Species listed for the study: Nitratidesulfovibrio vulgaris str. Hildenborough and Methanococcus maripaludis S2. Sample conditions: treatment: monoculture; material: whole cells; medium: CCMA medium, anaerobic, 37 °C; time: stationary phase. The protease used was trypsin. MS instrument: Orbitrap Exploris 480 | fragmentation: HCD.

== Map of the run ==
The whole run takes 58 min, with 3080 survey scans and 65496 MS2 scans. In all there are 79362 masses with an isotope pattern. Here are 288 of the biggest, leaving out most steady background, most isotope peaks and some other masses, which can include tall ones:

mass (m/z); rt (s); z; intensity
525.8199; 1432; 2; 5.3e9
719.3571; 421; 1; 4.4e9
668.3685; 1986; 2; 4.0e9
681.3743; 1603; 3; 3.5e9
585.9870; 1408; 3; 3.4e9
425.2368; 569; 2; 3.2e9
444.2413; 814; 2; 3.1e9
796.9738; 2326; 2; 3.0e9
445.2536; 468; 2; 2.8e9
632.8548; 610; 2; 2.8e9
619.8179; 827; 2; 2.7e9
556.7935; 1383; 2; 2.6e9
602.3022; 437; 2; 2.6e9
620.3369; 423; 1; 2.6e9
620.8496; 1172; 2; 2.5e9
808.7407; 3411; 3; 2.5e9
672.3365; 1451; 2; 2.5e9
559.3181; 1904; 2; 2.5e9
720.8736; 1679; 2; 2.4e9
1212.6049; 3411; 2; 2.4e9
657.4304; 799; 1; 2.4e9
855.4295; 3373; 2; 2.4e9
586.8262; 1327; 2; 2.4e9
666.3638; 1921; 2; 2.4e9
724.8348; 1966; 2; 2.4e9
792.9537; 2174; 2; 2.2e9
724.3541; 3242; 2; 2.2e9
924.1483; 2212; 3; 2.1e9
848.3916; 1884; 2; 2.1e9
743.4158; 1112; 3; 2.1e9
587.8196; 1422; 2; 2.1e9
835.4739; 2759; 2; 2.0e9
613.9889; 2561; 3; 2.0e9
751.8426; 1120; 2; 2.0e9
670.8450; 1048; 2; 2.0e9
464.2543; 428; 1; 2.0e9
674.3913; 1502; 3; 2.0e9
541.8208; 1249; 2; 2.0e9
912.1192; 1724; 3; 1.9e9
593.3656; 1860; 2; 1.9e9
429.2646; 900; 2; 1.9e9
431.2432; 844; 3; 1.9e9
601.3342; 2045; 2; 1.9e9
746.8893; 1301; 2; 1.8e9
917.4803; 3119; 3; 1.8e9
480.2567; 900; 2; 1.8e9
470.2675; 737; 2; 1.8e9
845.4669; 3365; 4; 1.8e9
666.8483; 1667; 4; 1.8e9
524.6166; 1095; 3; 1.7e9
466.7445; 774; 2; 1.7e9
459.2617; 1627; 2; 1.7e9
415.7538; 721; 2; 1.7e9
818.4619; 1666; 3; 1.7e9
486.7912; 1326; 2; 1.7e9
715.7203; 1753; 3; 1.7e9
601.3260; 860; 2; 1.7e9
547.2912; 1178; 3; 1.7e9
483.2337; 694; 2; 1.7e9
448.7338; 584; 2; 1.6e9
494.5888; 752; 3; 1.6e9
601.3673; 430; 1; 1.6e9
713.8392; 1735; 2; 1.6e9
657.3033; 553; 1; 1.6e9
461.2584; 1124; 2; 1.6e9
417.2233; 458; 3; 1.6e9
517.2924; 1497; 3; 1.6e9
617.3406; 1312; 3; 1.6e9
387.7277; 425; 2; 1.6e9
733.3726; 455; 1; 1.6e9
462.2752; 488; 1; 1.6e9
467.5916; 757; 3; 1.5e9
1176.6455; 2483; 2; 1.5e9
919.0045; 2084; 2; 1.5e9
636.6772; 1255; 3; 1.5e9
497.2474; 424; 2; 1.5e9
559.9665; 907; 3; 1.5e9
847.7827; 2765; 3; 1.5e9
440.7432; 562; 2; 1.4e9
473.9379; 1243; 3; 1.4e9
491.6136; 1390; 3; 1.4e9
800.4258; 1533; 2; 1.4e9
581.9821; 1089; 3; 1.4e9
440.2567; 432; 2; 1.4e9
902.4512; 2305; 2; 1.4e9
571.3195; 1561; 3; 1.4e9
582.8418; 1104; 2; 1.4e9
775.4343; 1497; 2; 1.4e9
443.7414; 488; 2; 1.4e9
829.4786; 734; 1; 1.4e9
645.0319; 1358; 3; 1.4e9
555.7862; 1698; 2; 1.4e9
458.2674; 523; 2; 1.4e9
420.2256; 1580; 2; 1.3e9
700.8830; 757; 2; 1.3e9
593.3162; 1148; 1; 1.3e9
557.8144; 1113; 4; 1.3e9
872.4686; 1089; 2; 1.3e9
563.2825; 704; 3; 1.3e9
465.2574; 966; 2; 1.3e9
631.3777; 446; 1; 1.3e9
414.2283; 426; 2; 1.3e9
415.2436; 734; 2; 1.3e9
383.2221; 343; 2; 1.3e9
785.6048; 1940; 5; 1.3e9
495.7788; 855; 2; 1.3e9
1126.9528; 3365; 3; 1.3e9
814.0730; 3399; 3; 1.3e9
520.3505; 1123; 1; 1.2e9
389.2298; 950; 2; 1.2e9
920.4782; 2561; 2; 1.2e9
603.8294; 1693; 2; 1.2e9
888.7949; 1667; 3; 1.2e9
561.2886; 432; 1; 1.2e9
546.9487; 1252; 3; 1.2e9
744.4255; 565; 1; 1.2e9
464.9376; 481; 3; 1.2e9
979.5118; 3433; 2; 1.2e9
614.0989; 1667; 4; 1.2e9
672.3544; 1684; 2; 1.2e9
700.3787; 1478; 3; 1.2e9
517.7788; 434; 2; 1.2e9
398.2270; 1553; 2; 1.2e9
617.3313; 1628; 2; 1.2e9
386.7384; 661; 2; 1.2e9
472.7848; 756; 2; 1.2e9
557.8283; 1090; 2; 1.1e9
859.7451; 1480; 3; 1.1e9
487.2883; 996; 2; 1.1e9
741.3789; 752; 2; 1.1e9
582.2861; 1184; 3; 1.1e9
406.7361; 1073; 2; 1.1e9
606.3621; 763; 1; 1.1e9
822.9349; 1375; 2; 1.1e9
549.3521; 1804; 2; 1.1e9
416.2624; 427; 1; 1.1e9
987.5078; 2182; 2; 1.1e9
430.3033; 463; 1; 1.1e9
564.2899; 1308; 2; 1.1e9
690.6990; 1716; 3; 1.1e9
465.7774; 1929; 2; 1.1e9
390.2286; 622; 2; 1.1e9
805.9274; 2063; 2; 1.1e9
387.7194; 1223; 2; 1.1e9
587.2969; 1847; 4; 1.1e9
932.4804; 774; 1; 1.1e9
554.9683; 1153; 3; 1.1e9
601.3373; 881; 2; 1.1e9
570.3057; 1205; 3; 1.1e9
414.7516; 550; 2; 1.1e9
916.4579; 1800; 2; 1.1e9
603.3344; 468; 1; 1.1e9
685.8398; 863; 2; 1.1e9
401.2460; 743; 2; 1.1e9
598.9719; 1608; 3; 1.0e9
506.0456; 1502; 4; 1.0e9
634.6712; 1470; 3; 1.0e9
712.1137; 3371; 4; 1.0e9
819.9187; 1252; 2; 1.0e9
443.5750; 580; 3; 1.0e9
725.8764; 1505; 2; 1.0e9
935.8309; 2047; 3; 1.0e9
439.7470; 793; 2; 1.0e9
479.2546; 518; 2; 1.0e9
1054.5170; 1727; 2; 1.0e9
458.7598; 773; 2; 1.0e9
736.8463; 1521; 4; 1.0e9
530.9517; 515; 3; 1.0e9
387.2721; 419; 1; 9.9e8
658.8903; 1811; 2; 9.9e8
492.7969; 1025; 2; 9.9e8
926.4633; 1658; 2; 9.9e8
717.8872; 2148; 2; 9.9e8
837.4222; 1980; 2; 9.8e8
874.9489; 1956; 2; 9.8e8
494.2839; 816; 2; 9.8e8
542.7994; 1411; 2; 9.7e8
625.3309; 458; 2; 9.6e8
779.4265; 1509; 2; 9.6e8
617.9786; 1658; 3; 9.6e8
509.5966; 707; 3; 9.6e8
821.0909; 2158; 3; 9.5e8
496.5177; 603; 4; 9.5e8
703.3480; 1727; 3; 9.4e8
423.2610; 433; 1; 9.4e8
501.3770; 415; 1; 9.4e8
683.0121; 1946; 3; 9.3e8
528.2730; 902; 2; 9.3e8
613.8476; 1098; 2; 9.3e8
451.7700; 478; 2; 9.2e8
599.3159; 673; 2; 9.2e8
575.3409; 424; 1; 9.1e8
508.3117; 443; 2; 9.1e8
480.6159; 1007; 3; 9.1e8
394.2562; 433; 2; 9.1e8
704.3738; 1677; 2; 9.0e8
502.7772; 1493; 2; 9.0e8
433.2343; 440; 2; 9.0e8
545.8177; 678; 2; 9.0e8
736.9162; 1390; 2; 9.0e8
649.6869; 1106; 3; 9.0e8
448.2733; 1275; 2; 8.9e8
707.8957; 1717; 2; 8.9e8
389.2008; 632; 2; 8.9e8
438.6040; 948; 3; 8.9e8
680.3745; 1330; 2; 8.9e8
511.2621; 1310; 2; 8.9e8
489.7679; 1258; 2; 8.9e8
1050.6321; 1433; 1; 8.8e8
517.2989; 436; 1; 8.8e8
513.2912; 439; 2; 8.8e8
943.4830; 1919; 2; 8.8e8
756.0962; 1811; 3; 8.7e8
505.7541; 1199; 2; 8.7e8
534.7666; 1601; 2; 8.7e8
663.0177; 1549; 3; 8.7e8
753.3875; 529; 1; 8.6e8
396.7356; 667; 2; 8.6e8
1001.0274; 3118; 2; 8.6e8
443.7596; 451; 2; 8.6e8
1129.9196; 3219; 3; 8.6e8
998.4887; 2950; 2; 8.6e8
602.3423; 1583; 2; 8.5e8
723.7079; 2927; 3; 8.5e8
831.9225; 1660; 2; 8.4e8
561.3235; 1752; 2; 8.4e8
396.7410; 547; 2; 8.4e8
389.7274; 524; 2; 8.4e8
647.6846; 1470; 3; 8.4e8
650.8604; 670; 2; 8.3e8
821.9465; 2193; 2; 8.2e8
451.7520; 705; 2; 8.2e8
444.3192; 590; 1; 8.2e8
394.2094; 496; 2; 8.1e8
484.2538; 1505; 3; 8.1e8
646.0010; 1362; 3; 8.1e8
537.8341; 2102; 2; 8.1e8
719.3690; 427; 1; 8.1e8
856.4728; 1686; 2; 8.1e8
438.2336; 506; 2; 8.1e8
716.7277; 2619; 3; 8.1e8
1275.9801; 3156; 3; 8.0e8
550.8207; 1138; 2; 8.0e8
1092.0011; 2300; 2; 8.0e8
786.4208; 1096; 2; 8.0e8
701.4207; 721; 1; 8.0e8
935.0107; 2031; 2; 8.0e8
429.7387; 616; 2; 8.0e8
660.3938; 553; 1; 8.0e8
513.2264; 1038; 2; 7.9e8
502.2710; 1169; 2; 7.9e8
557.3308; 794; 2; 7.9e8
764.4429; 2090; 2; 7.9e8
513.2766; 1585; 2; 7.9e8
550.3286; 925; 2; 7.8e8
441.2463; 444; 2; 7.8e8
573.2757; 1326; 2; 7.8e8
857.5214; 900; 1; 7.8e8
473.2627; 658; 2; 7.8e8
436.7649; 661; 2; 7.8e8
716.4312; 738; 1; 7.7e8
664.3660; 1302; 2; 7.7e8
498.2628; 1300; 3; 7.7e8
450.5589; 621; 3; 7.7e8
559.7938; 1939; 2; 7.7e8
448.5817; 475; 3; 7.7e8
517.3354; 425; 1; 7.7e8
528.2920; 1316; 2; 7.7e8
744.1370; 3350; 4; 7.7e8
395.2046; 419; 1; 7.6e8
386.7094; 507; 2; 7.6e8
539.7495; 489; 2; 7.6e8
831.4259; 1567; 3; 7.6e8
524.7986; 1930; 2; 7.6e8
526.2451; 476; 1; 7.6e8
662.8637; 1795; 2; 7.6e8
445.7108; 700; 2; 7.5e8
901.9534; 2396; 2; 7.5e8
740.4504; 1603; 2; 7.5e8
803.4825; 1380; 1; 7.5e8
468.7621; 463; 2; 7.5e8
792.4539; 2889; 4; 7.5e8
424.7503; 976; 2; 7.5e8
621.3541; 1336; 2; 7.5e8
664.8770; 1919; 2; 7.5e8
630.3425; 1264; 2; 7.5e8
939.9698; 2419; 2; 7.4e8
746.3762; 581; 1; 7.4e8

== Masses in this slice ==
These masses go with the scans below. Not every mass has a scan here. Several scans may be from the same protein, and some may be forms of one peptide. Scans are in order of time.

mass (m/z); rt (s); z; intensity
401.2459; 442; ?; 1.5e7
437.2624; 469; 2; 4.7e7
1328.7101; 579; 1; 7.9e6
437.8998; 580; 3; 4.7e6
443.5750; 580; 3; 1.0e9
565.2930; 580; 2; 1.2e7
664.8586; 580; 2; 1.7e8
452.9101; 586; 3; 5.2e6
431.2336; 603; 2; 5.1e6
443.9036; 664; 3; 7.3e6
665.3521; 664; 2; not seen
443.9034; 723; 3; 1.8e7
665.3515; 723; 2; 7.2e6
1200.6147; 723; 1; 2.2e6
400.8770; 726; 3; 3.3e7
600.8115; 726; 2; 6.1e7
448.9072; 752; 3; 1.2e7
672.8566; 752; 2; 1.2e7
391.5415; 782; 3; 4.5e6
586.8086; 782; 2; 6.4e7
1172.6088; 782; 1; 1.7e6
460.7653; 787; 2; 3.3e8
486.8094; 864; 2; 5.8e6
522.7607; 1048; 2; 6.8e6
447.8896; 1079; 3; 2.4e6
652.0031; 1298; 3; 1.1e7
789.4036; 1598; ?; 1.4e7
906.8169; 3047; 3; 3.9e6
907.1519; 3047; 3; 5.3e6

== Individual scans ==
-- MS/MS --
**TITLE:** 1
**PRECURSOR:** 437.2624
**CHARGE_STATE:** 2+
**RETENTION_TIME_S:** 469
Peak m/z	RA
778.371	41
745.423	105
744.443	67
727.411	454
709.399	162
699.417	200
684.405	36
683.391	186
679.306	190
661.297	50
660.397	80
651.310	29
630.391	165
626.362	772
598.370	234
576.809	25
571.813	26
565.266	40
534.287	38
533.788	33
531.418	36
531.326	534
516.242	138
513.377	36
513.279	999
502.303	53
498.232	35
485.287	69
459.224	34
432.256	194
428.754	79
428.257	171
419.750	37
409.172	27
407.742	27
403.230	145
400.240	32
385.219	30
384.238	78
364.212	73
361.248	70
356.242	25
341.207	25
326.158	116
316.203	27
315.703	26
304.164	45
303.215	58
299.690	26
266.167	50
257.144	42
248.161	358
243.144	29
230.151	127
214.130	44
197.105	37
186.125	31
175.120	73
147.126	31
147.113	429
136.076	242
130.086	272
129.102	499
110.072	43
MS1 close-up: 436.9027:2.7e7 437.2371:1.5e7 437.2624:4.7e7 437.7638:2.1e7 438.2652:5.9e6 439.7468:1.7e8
Suggested sequence: GRAVEITK
Confidence: more likely than not
Source protein: Large ribosomal subunit protein eL34 (rpl34e, Q6LZK0), if the peptide is right
Fragment assignments:
  513.279 b5
  626.362 b6
  129.102 y1-H2O
  727.411 b7
  147.113 y1
  248.161 y2
  130.086 y1-NH3
  598.370 a6
  699.417 a7
  428.257 precursor-H2O^2+
  709.399 b7-H2O
  230.151 y2-H2O
  660.397 y6
  428.754 precursor-NH3^2+
  384.238 b4
  364.212 b7^2+
  361.248 y3
  485.287 a5
  214.130 b2
  257.144 b5^2+
  197.105 b2-NH3
  400.240 y7-NH3^2+
  356.242 a4
Likely co-fragmented peptide: GGKTDGYVVERK (3+), giving b3 243.144, y2 303.215, y3 432.256, b5 459.224, b6 516.242, y4 531.326, y5 630.391, b7 679.306, b8 778.371

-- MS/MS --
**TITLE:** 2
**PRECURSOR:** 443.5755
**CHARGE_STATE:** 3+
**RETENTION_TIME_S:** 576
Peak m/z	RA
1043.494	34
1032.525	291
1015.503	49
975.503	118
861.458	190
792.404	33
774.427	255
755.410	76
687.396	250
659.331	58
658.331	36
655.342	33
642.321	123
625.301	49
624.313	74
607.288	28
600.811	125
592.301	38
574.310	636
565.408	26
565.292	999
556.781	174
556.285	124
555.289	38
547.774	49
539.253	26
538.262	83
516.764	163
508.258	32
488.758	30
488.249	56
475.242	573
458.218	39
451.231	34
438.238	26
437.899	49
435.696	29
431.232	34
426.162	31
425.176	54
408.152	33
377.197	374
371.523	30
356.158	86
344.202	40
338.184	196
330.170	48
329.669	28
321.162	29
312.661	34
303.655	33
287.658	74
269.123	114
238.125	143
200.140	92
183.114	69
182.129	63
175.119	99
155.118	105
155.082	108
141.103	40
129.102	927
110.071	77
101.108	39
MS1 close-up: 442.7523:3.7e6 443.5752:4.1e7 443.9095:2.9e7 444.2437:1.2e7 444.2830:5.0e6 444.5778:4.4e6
Suggested sequence: KAPGNSSIVHYR
Confidence: almost certain
Source protein: Large ribosomal subunit protein eL34 (rpl34e, Q6LZK0)
Fragment assignments:
  565.292 y10^2+
  574.310 y4
  475.242 y3
  377.197 y10^3+
  1032.525 y9
  774.427 y6
  687.396 y5
  338.184 y2
  861.458 y7
  556.781 y10-NH3^2+
  516.764 y9^2+
  238.125 y3^2+
  600.811 y11^2+
  556.285 y10-H2O^2+
  642.321 b7
  975.503 y8
  269.123 internal PGN
  155.082 internal PG
  175.119 y1
  200.140 b2
  356.158 internal PGNS
  538.262 b6-NH3
  110.071 H immonium
  755.410 b8
  287.658 y4^2+
  624.313 b7-H2O
  183.114 b2-NH3
  182.129 b2-H2O
  1015.503 y9-NH3
  625.301 b7-NH3
  437.899 precursor-NH3^3+
  344.202 y5^2+
  101.108 a1
  458.218 y3-NH3
  555.289 b6
  592.301 y11-NH3^2+
  451.231 b5-NH3
  312.661 b7-H2O^2+
  431.232 y7^2+

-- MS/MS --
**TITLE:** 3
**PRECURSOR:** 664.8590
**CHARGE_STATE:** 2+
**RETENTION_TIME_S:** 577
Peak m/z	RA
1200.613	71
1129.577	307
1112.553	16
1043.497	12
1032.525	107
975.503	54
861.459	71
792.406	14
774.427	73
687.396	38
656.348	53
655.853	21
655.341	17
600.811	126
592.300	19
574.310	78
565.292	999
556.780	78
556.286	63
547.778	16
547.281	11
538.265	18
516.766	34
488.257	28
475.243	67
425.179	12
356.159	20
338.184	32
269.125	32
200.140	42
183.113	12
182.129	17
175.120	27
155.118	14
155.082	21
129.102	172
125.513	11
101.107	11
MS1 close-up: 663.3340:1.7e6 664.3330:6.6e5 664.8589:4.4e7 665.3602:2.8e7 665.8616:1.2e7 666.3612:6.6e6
The same neutral mass as scan 2, at another charge and at about the same time. Shared peaks include that scan's y5, y6, y7, y8, y9, y9^2+, y10^2+ and y11^2+.
Suggested sequence: KAPGNSSIVHYR
Confidence: almost certain
Source protein: Large ribosomal subunit protein eL34 (rpl34e, Q6LZK0)
Fragment assignments:
  565.292 y10^2+
  1129.577 y10
  600.811 y11^2+
  1032.525 y9
  574.310 y4
  556.780 y10-NH3^2+
  774.427 y6
  1200.613 y11
  861.459 y7
  475.243 y3
  556.286 y10-H2O^2+
  975.503 y8
  656.348 precursor-NH3^2+
  200.140 b2
  687.396 y5
  516.766 y9^2+
  269.125 internal PGN
  338.184 y2
  488.257 y8^2+
  175.120 y1
  655.853 precursor-H2O^2+
  155.082 internal PG
  356.159 internal PGNS
  592.300 y11-NH3^2+
  538.265 b6-NH3
  182.129 b2-H2O
  1112.553 y10-NH3
  183.113 b2-NH3
  101.107 a1

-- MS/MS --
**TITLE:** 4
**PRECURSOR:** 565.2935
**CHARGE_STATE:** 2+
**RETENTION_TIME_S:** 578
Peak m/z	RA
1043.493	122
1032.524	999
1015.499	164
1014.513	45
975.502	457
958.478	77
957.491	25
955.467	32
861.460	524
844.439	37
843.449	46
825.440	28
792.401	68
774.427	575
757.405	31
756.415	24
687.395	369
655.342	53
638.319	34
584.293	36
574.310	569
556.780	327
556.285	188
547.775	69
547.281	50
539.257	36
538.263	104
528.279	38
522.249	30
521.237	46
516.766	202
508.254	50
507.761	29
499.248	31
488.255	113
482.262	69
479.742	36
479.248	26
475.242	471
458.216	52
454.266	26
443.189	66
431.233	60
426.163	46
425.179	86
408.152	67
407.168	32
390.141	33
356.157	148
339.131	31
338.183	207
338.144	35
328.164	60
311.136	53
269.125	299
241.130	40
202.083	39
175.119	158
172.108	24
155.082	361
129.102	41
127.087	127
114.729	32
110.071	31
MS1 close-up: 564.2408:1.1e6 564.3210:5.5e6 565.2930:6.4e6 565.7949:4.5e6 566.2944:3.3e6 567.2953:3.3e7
Relative to scan 3, the neutral mass is about 199.13 Da lighter. The two peak together, so the shorter may have broken off the longer in the ion source. Shared peaks include that scan's y4, y5, y6, y7, y8, y8^2+, y9 and y9^2+.
Suggested sequence: PGNSSIVHYR
Confidence: almost certain
Source protein: Large ribosomal subunit protein eL34 (rpl34e, Q6LZK0)
Fragment assignments:
  1032.524 y9
  774.427 y6
  574.310 y4
  861.460 y7
  475.242 y3
  975.502 y8
  687.395 y5
  155.082 b2
  556.780 precursor-NH3^2+
  269.125 b3
  338.183 y2
  516.766 y9^2+
  556.285 precursor-H2O^2+
  1015.499 y9-NH3
  175.119 y1
  356.157 b4
  127.087 a2
  488.255 y8^2+
  538.263 b6-H2O
  425.179 b5-H2O
  958.478 y8-NH3
  792.401 b8
  443.189 b5
  328.164 a4
  431.233 y7^2+
  655.342 b7
  458.216 y3-NH3
  508.254 y9-NH3^2+
  843.449 y7-H2O
  426.163 b5-NH3
  1014.513 y9-H2O
  241.130 a3
  202.083 internal NS
  844.439 y7-NH3
  479.742 y8-NH3^2+
  338.144 b4-H2O
  638.319 b7-NH3
  955.467 b9
  339.131 b4-NH3
  757.405 y6-NH3
  110.071 H immonium
  507.761 y9-H2O^2+
  479.248 y8-H2O^2+
  957.491 y8-H2O
  756.415 y6-H2O

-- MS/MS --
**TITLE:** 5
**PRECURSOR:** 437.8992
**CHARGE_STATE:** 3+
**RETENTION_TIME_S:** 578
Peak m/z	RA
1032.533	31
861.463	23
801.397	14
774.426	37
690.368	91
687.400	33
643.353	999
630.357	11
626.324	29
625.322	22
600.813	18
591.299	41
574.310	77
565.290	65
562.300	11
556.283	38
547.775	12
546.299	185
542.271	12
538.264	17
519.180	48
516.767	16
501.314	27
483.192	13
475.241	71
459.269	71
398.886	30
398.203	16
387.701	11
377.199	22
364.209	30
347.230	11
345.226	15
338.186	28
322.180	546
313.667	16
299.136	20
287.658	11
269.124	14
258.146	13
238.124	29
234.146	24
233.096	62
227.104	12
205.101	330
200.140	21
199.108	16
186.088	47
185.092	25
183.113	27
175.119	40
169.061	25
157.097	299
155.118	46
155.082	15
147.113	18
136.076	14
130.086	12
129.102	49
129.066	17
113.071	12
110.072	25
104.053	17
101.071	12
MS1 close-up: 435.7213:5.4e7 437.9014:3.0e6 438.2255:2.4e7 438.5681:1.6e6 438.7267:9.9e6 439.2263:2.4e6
Suggested sequence: unknown

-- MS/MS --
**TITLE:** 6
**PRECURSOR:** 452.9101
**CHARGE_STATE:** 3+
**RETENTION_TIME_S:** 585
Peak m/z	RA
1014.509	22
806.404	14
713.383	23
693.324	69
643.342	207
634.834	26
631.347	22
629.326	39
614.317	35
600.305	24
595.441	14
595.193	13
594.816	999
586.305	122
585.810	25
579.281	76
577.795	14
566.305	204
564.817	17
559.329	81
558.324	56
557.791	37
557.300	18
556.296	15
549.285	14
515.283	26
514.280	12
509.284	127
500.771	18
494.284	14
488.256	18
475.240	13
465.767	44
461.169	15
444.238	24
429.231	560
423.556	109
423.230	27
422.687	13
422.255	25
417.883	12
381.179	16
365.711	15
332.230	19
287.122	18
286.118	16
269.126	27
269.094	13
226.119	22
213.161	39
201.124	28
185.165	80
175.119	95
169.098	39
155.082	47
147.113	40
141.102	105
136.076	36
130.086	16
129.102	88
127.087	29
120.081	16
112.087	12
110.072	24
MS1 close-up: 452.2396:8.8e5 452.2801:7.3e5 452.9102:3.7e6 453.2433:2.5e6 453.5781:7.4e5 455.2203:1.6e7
Suggested sequence: APGNSSIVHYRR
Confidence: almost certain
Source protein: Large ribosomal subunit protein eL34 (rpl34e, Q6LZK0)
Fragment assignments:
  594.816 y10^2+
  429.231 y11^3+
  643.342 y11^2+
  566.305 y9^2+
  509.284 y8^2+
  586.305 y10-NH3^2+
  141.102 a2
  175.119 y1
  185.165 internal IV-CO
  155.082 internal PG
  465.767 y7^2+
  169.098 b2
  213.161 internal IV
  557.791 y9-NH3^2+
  136.076 Y immonium
  614.317 y4-NH3
  127.087 internal PG-CO
  201.124 internal SI
  269.126 internal PGN
  634.834 y11-NH3^2+
  585.810 y10-H2O^2+
  422.255 y6^2+
  110.072 H immonium
  713.383 y5-NH3
  226.119 b3
  631.347 y4
  500.771 y8-NH3^2+
  557.300 y9-H2O^2+
  556.296 internal VHYR
  365.711 y5^2+
  494.284 y3
  112.087 R-NH3 immonium

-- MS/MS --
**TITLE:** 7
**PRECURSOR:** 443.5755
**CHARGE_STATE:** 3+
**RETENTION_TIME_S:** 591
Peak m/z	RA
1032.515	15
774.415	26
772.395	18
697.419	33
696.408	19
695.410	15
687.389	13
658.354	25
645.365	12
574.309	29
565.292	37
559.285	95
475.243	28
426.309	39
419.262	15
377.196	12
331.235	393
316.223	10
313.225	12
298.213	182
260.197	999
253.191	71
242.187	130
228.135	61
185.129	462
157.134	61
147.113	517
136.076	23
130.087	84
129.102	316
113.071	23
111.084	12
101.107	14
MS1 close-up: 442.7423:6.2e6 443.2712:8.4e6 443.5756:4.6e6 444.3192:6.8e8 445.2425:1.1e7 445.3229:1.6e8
The same neutral mass and time as scan 2, whose y3, y4, y5, y6, y9, y10^2+ and y10^3+ recur. So it is probably the same peptide, though this scan can't settle it alone.
Suggested sequence: none found

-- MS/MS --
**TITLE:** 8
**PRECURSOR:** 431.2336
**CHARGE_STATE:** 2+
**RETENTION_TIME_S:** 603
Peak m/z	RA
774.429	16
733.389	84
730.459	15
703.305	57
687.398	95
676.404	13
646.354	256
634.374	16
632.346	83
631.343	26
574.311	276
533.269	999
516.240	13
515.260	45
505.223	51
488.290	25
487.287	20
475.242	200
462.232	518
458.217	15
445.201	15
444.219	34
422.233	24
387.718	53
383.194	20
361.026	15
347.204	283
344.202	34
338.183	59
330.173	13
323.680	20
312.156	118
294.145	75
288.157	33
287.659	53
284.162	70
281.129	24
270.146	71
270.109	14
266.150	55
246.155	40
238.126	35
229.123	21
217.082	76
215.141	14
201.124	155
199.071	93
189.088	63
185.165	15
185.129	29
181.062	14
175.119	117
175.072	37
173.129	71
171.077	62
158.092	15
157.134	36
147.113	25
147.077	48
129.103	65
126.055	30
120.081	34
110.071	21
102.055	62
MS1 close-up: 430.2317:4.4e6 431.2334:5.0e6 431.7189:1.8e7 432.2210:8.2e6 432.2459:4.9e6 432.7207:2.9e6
Against scan 4, the neutral mass is about 268.12 Da lighter. The peaks in common include scan 4's y1, y2, y3, y4, y5 and y6. Shifted by that mass: that scan's b5 to 175.072 (b2 here).
Suggested sequence: SSIVHYR
Confidence: almost certain
Source protein: Large ribosomal subunit protein eL34 (rpl34e, Q6LZK0)
Fragment assignments:
  574.311 y4
  475.242 y3
  175.119 y1
  687.398 y5
  270.146 b3-H2O
  338.183 y2
  387.718 y6^2+
  287.659 y4^2+
  147.077 a2
  175.072 b2
  344.202 y5^2+
  288.157 b3
  422.233 precursor-H2O^2+
  110.071 H immonium
  774.429 y6
  158.092 y1-NH3
  458.217 y3-NH3

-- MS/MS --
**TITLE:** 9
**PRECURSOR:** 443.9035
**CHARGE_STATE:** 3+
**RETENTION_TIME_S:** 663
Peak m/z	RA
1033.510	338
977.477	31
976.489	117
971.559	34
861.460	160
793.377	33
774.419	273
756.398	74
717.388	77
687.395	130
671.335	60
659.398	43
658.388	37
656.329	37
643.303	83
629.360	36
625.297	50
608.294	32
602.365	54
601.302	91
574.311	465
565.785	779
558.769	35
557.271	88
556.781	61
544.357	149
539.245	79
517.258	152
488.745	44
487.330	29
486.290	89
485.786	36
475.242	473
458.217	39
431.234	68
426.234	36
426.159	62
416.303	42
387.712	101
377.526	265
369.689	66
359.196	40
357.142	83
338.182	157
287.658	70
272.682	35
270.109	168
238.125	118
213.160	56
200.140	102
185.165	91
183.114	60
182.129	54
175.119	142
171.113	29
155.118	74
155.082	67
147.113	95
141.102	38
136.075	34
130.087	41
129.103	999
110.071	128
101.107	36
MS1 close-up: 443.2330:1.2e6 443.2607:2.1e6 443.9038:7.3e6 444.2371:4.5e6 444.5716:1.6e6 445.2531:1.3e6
Compared with scan 2, the neutral mass is about 0.98 Da heavier. Recurring here: scan 2's y2, y3, y3^2+, y4, y4^2+, y5, y7 and y7^2+. Shifted by that mass, divided by the ion's charge: that scan's b7 to 643.303, b8 to 756.398, y8 to 976.489, y9 to 1033.510, y9^2+ to 517.258.
Suggested sequence: KAPGN(deam)SSIVHYR
Confidence: almost certain
Source protein: Large ribosomal subunit protein eL34 (rpl34e, Q6LZK0)
Fragment assignments:
  565.785 y10^2+
  475.242 y3
  574.311 y4
  1033.510 y9
  377.526 y10^3+
  270.109 internal PGN(deam)
  861.460 y7
  338.182 y2
  517.258 y9^2+
  175.119 y1
  687.395 y5
  110.071 H immonium
  238.125 y3^2+
  976.489 y8
  200.140 b2
  185.165 internal IV-CO
  601.302 y11^2+
  557.271 y10-NH3^2+
  357.142 internal PGN(deam)S
  643.303 b7
  539.245 b6-NH3
  756.398 b8
  287.658 y4^2+
  431.234 y7^2+
  155.082 internal PG
  556.781 y10-H2O^2+
  183.114 b2-NH3
  213.160 internal IV
  182.129 b2-H2O
  625.297 b7-H2O
  488.745 y8^2+
  458.217 y3-NH3
  101.107 a1
  136.075 Y immonium

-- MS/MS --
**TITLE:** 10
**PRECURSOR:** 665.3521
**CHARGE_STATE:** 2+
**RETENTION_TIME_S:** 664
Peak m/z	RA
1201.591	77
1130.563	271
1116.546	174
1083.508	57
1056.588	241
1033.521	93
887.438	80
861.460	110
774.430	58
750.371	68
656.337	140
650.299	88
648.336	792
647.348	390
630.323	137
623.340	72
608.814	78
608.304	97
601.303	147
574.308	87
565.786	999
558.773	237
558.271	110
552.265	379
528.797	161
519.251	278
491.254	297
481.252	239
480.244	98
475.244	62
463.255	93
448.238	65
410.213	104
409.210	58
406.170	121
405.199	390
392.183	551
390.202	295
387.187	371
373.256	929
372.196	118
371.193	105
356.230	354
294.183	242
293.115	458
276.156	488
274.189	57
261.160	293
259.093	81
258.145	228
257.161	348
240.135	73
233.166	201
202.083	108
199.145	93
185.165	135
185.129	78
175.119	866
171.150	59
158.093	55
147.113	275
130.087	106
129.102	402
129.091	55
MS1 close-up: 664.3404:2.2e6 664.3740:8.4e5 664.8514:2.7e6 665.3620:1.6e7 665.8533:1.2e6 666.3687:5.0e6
The same neutral mass as scan 9, at another charge and at about the same time. The peaks in common include that scan's y1, y3, y4, y7, y9, y10^2+ and y11^2+.
Suggested sequence: KAPGN(deam)SSIVHYR
Confidence: highly likely
Source protein: Large ribosomal subunit protein eL34 (rpl34e, Q6LZK0)
Fragment assignments:
  565.786 y10^2+
  175.119 y1
  1130.563 y10
  601.303 y11^2+
  861.460 y7
  1033.521 y9
  574.308 y4
  1201.591 y11
  475.244 y3
  774.430 y6
  158.093 y1-NH3

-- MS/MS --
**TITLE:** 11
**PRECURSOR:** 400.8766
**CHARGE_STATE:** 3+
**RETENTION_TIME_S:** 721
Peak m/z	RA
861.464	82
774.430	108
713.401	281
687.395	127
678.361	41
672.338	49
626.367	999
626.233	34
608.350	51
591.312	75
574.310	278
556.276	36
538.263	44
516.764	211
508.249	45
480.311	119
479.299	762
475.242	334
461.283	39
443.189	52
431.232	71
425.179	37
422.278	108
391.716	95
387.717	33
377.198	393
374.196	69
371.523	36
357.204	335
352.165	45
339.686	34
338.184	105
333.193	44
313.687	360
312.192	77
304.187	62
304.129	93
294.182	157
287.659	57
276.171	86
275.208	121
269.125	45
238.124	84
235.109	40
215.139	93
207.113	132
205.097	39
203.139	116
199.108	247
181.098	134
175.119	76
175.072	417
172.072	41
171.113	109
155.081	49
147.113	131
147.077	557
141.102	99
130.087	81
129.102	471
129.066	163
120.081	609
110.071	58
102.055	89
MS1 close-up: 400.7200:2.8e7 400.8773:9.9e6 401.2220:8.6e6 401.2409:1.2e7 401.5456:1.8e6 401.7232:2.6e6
Relative to scan 4, the neutral mass is about 71.04 Da heavier. Shared peaks include scan 4's y2, y3, y4, y5, y6, y7, y7^2+ and y9^2+.
Suggested sequence: APGNSSIVHYR
Confidence: almost certain
Source protein: Large ribosomal subunit protein eL34 (rpl34e, Q6LZK0)
Fragment assignments:
  377.198 y10^3+
  475.242 y3
  574.310 y4
  516.764 y9^2+
  687.395 y5
  774.430 y6
  338.184 y2
  141.102 a2
  238.124 y3^2+
  861.464 y7
  175.119 y1
  431.232 y7^2+
  110.071 H immonium
  287.659 y4^2+
  508.249 y9-NH3^2+
  387.717 y6^2+

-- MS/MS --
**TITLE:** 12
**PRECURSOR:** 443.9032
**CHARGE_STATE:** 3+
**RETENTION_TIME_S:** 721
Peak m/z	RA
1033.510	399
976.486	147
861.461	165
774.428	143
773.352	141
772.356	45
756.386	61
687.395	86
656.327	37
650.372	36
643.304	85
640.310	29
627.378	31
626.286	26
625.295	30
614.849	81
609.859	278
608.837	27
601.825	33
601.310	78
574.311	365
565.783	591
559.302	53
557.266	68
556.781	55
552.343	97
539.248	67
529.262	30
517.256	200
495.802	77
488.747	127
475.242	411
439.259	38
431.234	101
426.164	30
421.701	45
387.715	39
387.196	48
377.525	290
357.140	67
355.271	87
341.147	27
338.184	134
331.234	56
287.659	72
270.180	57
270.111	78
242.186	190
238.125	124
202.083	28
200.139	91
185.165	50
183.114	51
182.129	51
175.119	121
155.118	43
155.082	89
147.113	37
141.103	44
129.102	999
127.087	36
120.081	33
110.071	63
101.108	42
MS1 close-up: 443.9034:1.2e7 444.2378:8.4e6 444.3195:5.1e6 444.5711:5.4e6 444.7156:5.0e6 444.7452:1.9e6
The same precursor as scan 9. The peaks in common include scan 9's y7, y7^2+, y8, y8^2+, y9, y9^2+, y10^2+ and y10^3+.
Suggested sequence: KAPGN(deam)SSIVHYR
Confidence: almost certain
Source protein: Large ribosomal subunit protein eL34 (rpl34e, Q6LZK0)
Fragment assignments:
  565.783 y10^2+
  475.242 y3
  1033.510 y9
  574.311 y4
  377.525 y10^3+
  517.256 y9^2+
  861.461 y7
  976.486 y8
  774.428 y6
  338.184 y2
  488.747 y8^2+
  238.125 y3^2+
  175.119 y1
  431.234 y7^2+
  200.139 b2
  155.082 internal PG
  687.395 y5
  643.304 b7
  270.111 internal PGN(deam)
  287.659 y4^2+
  557.266 y10-NH3^2+
  357.140 internal PGN(deam)S
  539.248 b6-NH3
  110.071 H immonium
  756.386 b8
  556.781 y10-H2O^2+
  182.129 b2-H2O
  183.114 b2-NH3
  101.108 a1
  387.715 y6^2+
  127.087 internal PG-CO
  625.295 b7-H2O
  341.147 internal APGN(deam)
  626.286 b7-NH3

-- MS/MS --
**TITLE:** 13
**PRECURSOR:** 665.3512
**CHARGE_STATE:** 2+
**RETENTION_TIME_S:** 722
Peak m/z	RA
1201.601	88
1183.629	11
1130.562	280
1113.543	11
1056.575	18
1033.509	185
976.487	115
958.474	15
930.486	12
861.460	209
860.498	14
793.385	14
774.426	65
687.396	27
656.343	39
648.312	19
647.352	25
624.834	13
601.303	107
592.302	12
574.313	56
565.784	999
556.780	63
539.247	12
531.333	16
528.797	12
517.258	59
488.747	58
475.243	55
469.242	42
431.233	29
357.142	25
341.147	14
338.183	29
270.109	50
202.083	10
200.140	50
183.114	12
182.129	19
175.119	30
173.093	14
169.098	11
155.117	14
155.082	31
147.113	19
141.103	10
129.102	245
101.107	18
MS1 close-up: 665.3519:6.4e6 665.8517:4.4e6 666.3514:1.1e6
Same neutral mass as scan 12, at another charge and at about the same time. Recurring here: that scan's y6, y7, y7^2+, y8, y8^2+, y9, y9^2+ and y10^2+.
Suggested sequence: KAPGN(deam)SSIVHYR
Confidence: almost certain
Source protein: Large ribosomal subunit protein eL34 (rpl34e, Q6LZK0)
Fragment assignments:
  565.784 y10^2+
  1130.562 y10
  861.460 y7
  1033.509 y9
  976.487 y8
  601.303 y11^2+
  1201.601 y11
  774.426 y6
  556.780 y10-H2O^2+
  517.258 y9^2+
  488.747 y8^2+
  574.313 y4
  475.243 y3
  270.109 internal PGN(deam)
  200.140 b2
  469.242 b5
  656.343 precursor-H2O^2+
  155.082 internal PG
  175.119 y1
  431.233 y7^2+
  338.183 y2
  687.396 y5
  357.142 internal PGN(deam)S
  182.129 b2-H2O
  101.107 a1
  958.474 y8-H2O
  341.147 internal APGN(deam)
  592.302 y11-H2O^2+
  539.247 b6-NH3
  183.114 b2-NH3
  169.098 internal AP
  1113.543 y10-NH3
  141.103 internal AP-CO

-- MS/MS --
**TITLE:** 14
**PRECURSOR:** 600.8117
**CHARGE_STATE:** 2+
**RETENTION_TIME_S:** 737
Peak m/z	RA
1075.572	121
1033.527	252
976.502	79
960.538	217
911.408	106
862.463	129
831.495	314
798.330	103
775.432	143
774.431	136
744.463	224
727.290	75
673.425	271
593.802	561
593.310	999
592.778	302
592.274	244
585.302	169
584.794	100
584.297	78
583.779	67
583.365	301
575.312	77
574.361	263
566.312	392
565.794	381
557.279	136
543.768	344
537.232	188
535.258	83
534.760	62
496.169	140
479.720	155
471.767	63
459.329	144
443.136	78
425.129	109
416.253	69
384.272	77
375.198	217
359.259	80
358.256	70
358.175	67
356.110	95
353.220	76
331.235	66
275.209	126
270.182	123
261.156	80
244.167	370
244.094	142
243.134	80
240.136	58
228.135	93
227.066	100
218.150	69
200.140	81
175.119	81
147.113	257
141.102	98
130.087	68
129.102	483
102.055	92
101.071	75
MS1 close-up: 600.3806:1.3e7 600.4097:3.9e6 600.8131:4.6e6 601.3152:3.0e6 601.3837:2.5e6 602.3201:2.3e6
Suggested sequence: APGNSSIVHYR
Confidence: about even
Source protein: Large ribosomal subunit protein eL34 (rpl34e, Q6LZK0), if the peptide is right
Fragment assignments:
  557.279 y4-NH3
  774.431 y6
  141.102 a2
  175.119 y1

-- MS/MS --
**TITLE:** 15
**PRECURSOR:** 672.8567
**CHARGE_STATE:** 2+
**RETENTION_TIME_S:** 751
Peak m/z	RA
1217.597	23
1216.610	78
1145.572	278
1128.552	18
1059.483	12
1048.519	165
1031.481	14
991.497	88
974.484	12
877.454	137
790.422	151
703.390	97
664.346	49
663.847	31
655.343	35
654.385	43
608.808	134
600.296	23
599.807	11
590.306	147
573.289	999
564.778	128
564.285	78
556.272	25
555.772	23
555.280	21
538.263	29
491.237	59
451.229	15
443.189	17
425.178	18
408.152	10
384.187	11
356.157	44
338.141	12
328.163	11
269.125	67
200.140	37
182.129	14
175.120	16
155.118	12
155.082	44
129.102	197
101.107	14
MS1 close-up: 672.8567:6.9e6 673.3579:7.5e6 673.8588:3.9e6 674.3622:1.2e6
Compared with scan 2, the neutral mass is about 15.99 Da heavier. Shared peaks include scan 2's b2 and y1. Moved by the same mass: that scan's y3 to 491.237, y4 to 590.306, y5 to 703.390, y6 to 790.422, y7 to 877.454.
Suggested sequence: KAPGNSSIVH(ox)YR
Confidence: more likely than not
Source protein: Large ribosomal subunit protein eL34 (rpl34e, Q6LZK0), if the peptide is right
Fragment assignments:
  573.289 y10^2+
  1145.572 y10
  1048.519 y9
  790.422 y6
  590.306 y4
  877.454 y7
  608.808 y11^2+
  564.778 y10-NH3^2+
  703.390 y5
  991.497 y8
  564.285 y10-H2O^2+
  1216.610 y11
  269.125 internal PGN
  491.237 y3
  664.346 precursor-NH3^2+
  356.157 internal PGNS
  155.082 internal PG
  200.140 b2
  663.847 precursor-H2O^2+
  538.263 b6-NH3
  556.272 internal PGNSSI
  600.296 y11-NH3^2+
  1128.552 y10-NH3
  443.189 internal PGNSS
  175.120 y1
  451.229 b5-NH3
  101.107 a1
  182.129 b2-H2O
  599.807 y11-H2O^2+

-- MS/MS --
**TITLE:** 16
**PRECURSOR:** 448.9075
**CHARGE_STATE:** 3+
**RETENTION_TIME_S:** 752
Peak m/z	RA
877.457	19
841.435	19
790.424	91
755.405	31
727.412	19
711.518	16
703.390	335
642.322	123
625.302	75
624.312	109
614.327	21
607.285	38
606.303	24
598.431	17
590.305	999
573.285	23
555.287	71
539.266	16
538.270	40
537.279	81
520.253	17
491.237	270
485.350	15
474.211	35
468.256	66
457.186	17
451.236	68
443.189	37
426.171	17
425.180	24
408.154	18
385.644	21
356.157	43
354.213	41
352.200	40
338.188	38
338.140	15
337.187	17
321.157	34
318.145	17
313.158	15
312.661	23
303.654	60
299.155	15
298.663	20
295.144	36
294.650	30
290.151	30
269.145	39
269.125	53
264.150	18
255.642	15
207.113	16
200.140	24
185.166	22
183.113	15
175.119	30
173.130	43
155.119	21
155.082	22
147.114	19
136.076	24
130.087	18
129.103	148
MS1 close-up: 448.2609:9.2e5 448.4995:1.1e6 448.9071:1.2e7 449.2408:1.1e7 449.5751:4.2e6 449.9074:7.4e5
Compared with scan 2, this peptide measures about 16.00 Da heavier. Shared peaks include that scan's b2, b6, b7, b8, y1 and y2. Moved by the same mass, divided by the ion's charge: scan 2's y3 to 491.237, y4 to 590.305, y5 to 703.390, y5^2+ to 352.200, y6 to 790.424.
Suggested sequence: KAPGNSSIVH(ox)YR
Confidence: highly likely
Source protein: Large ribosomal subunit protein eL34 (rpl34e, Q6LZK0)
Fragment assignments:
  590.305 y4
  703.390 y5
  491.237 y3
  642.322 b7
  624.312 b7-H2O
  790.424 y6
  537.279 b6-H2O
  625.302 b7-NH3
  555.287 b6
  451.236 b5-NH3
  468.256 b5
  269.125 internal PGN
  356.157 internal PGNS
  354.213 b4
  538.270 b6-NH3
  352.200 y5^2+
  269.145 b6-H2O^2+
  338.188 y2
  443.189 internal PGNSS
  474.211 y3-NH3
  321.157 y2-NH3
  755.405 b8
  175.119 y1
  136.076 Y immonium
  200.140 b2
  573.285 y10^2+
  312.661 b7-H2O^2+
  155.082 internal PG
  614.327 a7
  877.457 y7
  727.412 a8
  337.187 b4-NH3
  183.113 b2-NH3

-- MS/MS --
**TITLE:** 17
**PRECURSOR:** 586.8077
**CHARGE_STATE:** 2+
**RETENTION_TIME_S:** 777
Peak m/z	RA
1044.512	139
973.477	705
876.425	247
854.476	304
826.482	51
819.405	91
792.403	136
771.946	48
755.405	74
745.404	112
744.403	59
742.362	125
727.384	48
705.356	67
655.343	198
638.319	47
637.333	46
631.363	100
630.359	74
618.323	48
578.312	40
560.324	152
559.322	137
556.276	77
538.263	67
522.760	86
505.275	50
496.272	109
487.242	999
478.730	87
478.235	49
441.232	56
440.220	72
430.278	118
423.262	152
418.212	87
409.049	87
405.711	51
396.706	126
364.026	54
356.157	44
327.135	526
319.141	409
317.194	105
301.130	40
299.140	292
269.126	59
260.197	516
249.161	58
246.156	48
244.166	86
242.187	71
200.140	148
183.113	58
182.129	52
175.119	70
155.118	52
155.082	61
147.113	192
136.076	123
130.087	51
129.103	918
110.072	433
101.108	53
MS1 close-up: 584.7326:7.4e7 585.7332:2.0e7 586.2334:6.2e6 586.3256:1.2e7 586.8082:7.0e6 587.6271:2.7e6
Compared with scan 3, the neutral mass is about 156.10 Da lighter. Shared peaks include scan 3's b2. Moved by the same mass: that scan's y3 to 319.141 (y2 here), y4 to 418.212 (y3 here), y6 to 618.323 (y5 here), y7 to 705.356 (y6 here), y8 to 819.405 (y7 here).
Suggested sequence: KAPGNSSIVHY
Confidence: almost certain
Source protein: Large ribosomal subunit protein eL34 (rpl34e, Q6LZK0)
Fragment assignments:
  487.242 y9^2+
  973.477 y9
  110.072 H immonium
  319.141 y2
  854.476 b9
  876.425 y8
  200.140 b2
  1044.512 y10
  136.076 Y immonium
  496.272 b10^2+
  819.405 y7
  418.212 y3
  478.730 y9-NH3^2+
  522.760 y10^2+
  556.276 internal PGNSSI
  755.405 b8
  538.263 b6-NH3
  705.356 y6
  155.082 internal PG
  269.126 internal PGN
  183.113 b2-NH3
  101.108 a1
  182.129 b2-H2O
  826.482 a9
  478.235 y9-H2O^2+
  618.323 y5
  356.157 internal PGNS
  301.130 y2-H2O

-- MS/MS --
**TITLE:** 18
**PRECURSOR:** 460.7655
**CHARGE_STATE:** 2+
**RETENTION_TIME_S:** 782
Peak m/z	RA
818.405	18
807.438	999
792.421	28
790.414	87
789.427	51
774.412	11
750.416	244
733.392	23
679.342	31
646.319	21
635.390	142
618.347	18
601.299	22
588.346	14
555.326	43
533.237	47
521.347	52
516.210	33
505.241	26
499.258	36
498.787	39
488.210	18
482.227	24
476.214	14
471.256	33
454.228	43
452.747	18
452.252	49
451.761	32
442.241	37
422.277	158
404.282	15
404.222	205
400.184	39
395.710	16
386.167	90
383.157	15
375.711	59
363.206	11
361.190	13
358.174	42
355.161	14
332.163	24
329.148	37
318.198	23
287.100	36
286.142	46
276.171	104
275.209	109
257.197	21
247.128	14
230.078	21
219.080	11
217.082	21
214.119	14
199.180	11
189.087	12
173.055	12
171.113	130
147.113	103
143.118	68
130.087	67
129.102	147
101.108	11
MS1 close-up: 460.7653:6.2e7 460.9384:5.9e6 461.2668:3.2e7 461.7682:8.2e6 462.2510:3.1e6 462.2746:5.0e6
Suggested sequence: DK(ac)NFVKK
Confidence: less likely
Lower-ranked matches: K(ac)DNFVKK - less likely; (ac)-DKNFVKK - less likely
Source protein: Probable ribosomal RNA small subunit methyltransferase A (rsmA, Q6LYK4), if the peptide is right
Fragment assignments (best match):
  129.102 y1-H2O
  635.390 y5
  275.209 y2
  147.113 y1
  143.118 K(ac) immonium
  130.087 y1-NH3
  521.347 y4
  452.252 precursor-NH3^2+
  286.142 b2
  400.184 b3
  451.761 precursor-H2O^2+
  318.198 y5^2+
  646.319 b5
  257.197 y2-H2O
  383.157 b3-NH3
  101.108 K immonium
  774.412 b6

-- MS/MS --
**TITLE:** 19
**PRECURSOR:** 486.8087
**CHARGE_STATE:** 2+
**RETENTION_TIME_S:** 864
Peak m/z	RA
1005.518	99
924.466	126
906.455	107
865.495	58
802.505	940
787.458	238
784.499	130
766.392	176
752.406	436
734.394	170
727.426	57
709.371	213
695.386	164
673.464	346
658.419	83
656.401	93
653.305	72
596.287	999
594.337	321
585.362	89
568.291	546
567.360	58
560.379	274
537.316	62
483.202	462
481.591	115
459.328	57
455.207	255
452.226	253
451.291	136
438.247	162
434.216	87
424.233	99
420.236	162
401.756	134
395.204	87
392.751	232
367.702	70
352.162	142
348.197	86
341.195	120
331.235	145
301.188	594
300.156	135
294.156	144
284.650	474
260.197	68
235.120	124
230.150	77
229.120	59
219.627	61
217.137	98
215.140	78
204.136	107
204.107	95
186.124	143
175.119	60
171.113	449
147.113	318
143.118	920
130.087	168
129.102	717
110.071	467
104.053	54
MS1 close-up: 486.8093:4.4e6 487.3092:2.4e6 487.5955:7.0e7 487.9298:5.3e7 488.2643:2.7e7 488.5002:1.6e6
Suggested sequence: AVEITKLAK
Confidence: almost certain
Source protein: Large ribosomal subunit protein eL34 (rpl34e, Q6LZK0)
Fragment assignments:
  802.505 y7
  143.118 a2
  129.102 y1-H2O
  171.113 b2
  673.464 y6
  147.113 y1
  560.379 y5
  392.751 y7-H2O^2+
  130.087 y1-NH3
  331.235 y3
  451.291 y8^2+
  300.156 b3
  401.756 y7^2+
  784.499 y7-H2O
  459.328 y4

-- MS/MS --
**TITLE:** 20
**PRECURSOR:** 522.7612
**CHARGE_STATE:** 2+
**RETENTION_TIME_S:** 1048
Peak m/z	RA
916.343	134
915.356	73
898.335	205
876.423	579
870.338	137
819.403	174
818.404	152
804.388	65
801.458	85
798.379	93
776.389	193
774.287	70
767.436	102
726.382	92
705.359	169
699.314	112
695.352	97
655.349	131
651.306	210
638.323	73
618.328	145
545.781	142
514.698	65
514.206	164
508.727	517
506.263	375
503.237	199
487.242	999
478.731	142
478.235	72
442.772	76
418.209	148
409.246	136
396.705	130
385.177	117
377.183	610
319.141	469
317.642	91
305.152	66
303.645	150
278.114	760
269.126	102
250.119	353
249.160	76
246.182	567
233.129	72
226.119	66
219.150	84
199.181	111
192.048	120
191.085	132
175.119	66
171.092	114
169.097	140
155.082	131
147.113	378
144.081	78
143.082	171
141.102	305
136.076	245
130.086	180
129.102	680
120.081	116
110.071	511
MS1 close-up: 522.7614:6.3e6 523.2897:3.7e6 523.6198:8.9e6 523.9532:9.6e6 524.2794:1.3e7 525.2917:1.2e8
Against scan 17, this peptide measures about 128.09 Da lighter. Recurring here: scan 17's y2, y3, y5, y6, y7, y8 and y9^2+. Moved by the same mass: scan 17's b9 to 726.382 (b8 here).
Suggested sequence: APGNSSIVHY
Confidence: almost certain
Source protein: Large ribosomal subunit protein eL34 (rpl34e, Q6LZK0)
Fragment assignments:
  487.242 y9^2+
  876.423 y8
  110.071 H immonium
  319.141 y2
  141.102 a2
  136.076 Y immonium
  819.403 y7
  705.359 y6
  418.209 y3
  618.328 y5
  478.731 y9-NH3^2+
  169.097 b2
  269.126 internal PGN
  726.382 b8
  478.235 y9-H2O^2+
  226.119 b3

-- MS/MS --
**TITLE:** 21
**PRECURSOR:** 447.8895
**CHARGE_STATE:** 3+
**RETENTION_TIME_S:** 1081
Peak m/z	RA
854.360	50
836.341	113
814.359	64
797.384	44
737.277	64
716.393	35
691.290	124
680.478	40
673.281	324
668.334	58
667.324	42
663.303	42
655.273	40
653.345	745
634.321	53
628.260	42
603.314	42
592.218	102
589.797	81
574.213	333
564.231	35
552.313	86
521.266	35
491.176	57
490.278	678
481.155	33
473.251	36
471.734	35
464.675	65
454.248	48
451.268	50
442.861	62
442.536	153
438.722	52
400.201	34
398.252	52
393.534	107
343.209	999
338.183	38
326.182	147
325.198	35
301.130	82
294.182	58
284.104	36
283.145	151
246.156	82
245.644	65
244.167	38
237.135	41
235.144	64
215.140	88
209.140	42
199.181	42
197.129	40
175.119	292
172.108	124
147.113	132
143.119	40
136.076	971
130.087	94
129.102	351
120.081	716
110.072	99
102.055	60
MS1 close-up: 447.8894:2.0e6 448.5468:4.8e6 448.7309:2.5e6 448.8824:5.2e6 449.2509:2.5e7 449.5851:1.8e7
Suggested sequence: YHVKDEEFFK
Confidence: almost certain
Source protein: Probable ribosomal RNA small subunit methyltransferase A (rsmA, Q6LYK4)
Fragment assignments:
  136.076 Y immonium
  120.081 F immonium
  129.102 y1-H2O
  147.113 y1
  393.534 y9^3+
  110.072 H immonium
  130.087 y1-NH3
  301.130 b2
  589.797 y9^2+
  814.359 y6
  102.055 E immonium
  294.182 y2
  471.734 y7^2+
  521.266 y8^2+
  400.201 b3

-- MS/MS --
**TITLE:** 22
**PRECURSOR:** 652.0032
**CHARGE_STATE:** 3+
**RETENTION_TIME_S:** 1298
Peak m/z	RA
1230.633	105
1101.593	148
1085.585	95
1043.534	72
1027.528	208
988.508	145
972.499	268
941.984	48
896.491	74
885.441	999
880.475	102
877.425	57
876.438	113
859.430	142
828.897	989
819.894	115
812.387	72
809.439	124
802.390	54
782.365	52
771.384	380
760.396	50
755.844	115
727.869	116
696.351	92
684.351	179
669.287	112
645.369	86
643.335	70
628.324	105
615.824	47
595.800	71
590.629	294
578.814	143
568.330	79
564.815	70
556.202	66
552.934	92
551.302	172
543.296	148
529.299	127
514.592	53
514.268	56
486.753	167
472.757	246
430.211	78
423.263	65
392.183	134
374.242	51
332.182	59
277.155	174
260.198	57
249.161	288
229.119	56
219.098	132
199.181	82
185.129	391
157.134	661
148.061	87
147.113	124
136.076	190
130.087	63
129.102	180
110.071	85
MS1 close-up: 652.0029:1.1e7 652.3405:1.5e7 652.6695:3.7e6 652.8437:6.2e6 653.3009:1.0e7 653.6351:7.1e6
Suggested sequence: ALIDSSHEIEVDRDNLK
Confidence: almost certain
Source protein: Probable ribosomal RNA small subunit methyltransferase A (rsmA, Q6LYK4)
Fragment assignments:
  885.441 y15^2+
  828.897 y14^2+
  157.134 a2
  185.129 b2
  771.384 y13^2+
  590.629 y15^3+
  129.102 y1-H2O
  684.351 y11^2+
  551.302 y9^2+
  1101.593 y9
  988.508 y8
  147.113 y1
  727.869 y12^2+
  819.894 y14-H2O^2+
  876.438 y15-H2O^2+
  1230.633 y10
  628.324 y16^3+
  552.934 y14^3+
  645.369 y5
  110.071 H immonium
  130.087 y1-NH3
  260.198 y2
  229.119 internal ID
  782.365 b14-NH3^2+
  374.242 y3
  760.396 y6
  941.984 y16^2+
  615.824 y10^2+
Likely co-fragmented peptide: LYMKEHGILAE (2+), giving y1 148.061, y2 219.098, b2 277.155, y3 332.182, b6 802.390, y8 896.491, b8 972.499, y9 1027.528, b9 1085.585

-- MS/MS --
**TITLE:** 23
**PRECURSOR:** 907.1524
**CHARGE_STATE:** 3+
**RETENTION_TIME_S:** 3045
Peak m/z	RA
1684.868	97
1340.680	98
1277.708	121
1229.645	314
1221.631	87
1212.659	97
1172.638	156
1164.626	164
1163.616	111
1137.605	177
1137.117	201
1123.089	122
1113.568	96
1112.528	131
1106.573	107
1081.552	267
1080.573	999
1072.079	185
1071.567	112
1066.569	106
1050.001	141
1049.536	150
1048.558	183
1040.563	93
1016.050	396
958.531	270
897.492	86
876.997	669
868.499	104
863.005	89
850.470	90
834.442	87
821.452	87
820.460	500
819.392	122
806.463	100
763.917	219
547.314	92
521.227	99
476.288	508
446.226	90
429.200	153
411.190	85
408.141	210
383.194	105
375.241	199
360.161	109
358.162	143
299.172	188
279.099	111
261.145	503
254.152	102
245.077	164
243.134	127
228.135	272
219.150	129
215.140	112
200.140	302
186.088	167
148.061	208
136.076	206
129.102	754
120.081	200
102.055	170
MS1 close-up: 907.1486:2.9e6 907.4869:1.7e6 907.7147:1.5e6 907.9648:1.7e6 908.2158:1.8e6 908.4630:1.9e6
Suggested sequence: VFKTPPEKIGDLSNLLYDEIANLE as its M+1 isotope
Confidence: almost certain
Source protein: Probable ribosomal RNA small subunit methyltransferase A (rsmA, Q6LYK4)
Fragment assignments:
  1080.573 b19^2+
  876.997 b16^2+
  476.288 b4
  261.145 y2
  820.460 b15^2+
  1016.050 b18^2+
  1229.645 b22^2+
  200.140 internal NL-CO
  228.135 internal NL
  958.531 b17^2+
  763.917 b14^2+
  408.141 internal YDE
  148.061 y1
  136.076 Y immonium
  1137.117 b20^2+
  120.081 F immonium
  375.241 b3
  299.172 internal IAN
  102.055 E immonium
  186.088 internal AN
  245.077 internal DE
  1172.638 b21^2+
  429.200 y4-NH3
  358.162 y3-NH3
  219.150 a2
  243.134 y2-H2O
  1071.567 b19-H2O^2+
  279.099 internal YD
  1163.616 b21-H2O^2+
  868.499 b16-NH3^2+
  521.227 internal LYDE
  1212.659 b11
  1113.568 y20-NH3^2+
  446.226 y4

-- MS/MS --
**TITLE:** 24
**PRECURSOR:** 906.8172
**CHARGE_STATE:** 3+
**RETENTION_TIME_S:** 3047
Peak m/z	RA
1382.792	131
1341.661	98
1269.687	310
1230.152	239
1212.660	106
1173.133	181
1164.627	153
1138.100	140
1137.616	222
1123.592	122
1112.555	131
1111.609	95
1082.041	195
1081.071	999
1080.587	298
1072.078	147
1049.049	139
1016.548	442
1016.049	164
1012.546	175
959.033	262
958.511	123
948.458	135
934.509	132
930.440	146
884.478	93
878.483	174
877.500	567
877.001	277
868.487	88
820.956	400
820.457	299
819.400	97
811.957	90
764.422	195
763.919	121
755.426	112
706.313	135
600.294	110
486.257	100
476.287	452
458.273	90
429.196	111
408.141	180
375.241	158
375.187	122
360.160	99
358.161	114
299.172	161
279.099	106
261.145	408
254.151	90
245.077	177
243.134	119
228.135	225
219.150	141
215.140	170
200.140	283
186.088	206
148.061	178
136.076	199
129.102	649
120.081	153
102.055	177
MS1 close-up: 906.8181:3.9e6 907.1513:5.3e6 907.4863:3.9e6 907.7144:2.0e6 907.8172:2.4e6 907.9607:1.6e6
Suggested sequence: VFKTPPEKIGDLSNLLYDEIANLE
Confidence: highly likely
Source protein: Probable ribosomal RNA small subunit methyltransferase A (rsmA, Q6LYK4)
Fragment assignments:
  877.500 b16^2+ M+1
  476.287 b4
  261.145 y2
  820.956 b15^2+ M+1
  820.457 b15^2+
  877.001 b16^2+
  136.076 Y immonium
  764.422 b14^2+ M+1
  408.141 internal YDE
  148.061 y1
  102.055 E immonium
  1016.049 b18^2+
  299.172 internal IAN
  375.241 b3
  120.081 F immonium
  219.150 a2
  375.187 y3
  763.919 b14^2+
  243.134 y2-H2O
  358.161 y3-NH3
  429.196 y4-NH3
  1212.660 b11
  458.273 b4-H2O
  868.487 b16-NH3^2+
Likely co-fragmented peptide: EIKWDFEPTAAAGDEVITGDVIGTVQETASIVHK (4+), giving b6 819.400, y9 1012.546, y10 1111.609, y12 1269.687

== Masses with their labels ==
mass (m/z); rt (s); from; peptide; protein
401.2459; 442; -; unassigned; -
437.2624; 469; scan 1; GRAVEITK (uncertain); rpl34e, if the peptide is right
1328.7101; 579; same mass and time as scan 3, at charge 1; KAPGNSSIVHYR; rpl34e
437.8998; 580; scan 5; unassigned; -
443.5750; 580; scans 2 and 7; KAPGNSSIVHYR; rpl34e
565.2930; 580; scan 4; PGNSSIVHYR; rpl34e
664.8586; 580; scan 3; KAPGNSSIVHYR; rpl34e
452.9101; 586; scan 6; APGNSSIVHYRR; rpl34e
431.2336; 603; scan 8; SSIVHYR; rpl34e
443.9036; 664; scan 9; KAPGN(deam)SSIVHYR; rpl34e
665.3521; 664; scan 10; KAPGN(deam)SSIVHYR; rpl34e
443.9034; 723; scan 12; KAPGN(deam)SSIVHYR; rpl34e
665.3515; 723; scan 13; KAPGN(deam)SSIVHYR; rpl34e
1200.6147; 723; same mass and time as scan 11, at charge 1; APGNSSIVHYR; rpl34e
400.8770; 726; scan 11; APGNSSIVHYR; rpl34e
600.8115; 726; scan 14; APGNSSIVHYR (uncertain); rpl34e, if the peptide is right
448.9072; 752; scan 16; KAPGNSSIVH(ox)YR; rpl34e
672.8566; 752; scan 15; KAPGNSSIVH(ox)YR (uncertain); rpl34e, if the peptide is right
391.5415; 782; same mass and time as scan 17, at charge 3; KAPGNSSIVHY; rpl34e
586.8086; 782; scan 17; KAPGNSSIVHY; rpl34e
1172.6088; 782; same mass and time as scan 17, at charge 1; KAPGNSSIVHY; rpl34e
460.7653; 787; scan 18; DK(ac)NFVKK (only a guess); rsmA, if the peptide is right
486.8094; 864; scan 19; AVEITKLAK; rpl34e
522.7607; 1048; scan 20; APGNSSIVHY; rpl34e
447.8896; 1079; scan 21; YHVKDEEFFK; rsmA
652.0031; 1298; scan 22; ALIDSSHEIEVDRDNLK; rsmA
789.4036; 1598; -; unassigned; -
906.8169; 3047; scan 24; VFKTPPEKIGDLSNLLYDEIANLE; rsmA
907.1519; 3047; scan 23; VFKTPPEKIGDLSNLLYDEIANLE as its M+1 isotope; rsmA

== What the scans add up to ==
- Scans 2, 3, 4, 6, 8, 9, 10, 11, 12, 13, 16, 17, 19 and 20: 8 peptides of Large ribosomal subunit protein eL34 (rpl34e, Q6LZK0). These scans cover residues 17-29 and 52-60 of its 89 residues. Scans 1, 14 and 15 may belong here too.
- Scans 21, 22, 23 and 24: 3 peptides of Probable ribosomal RNA small subunit methyltransferase A (rsmA, Q6LYK4). These scans cover residues 186-195, 212-228 and 244-267 of its 267 residues. Scan 18 may belong here too.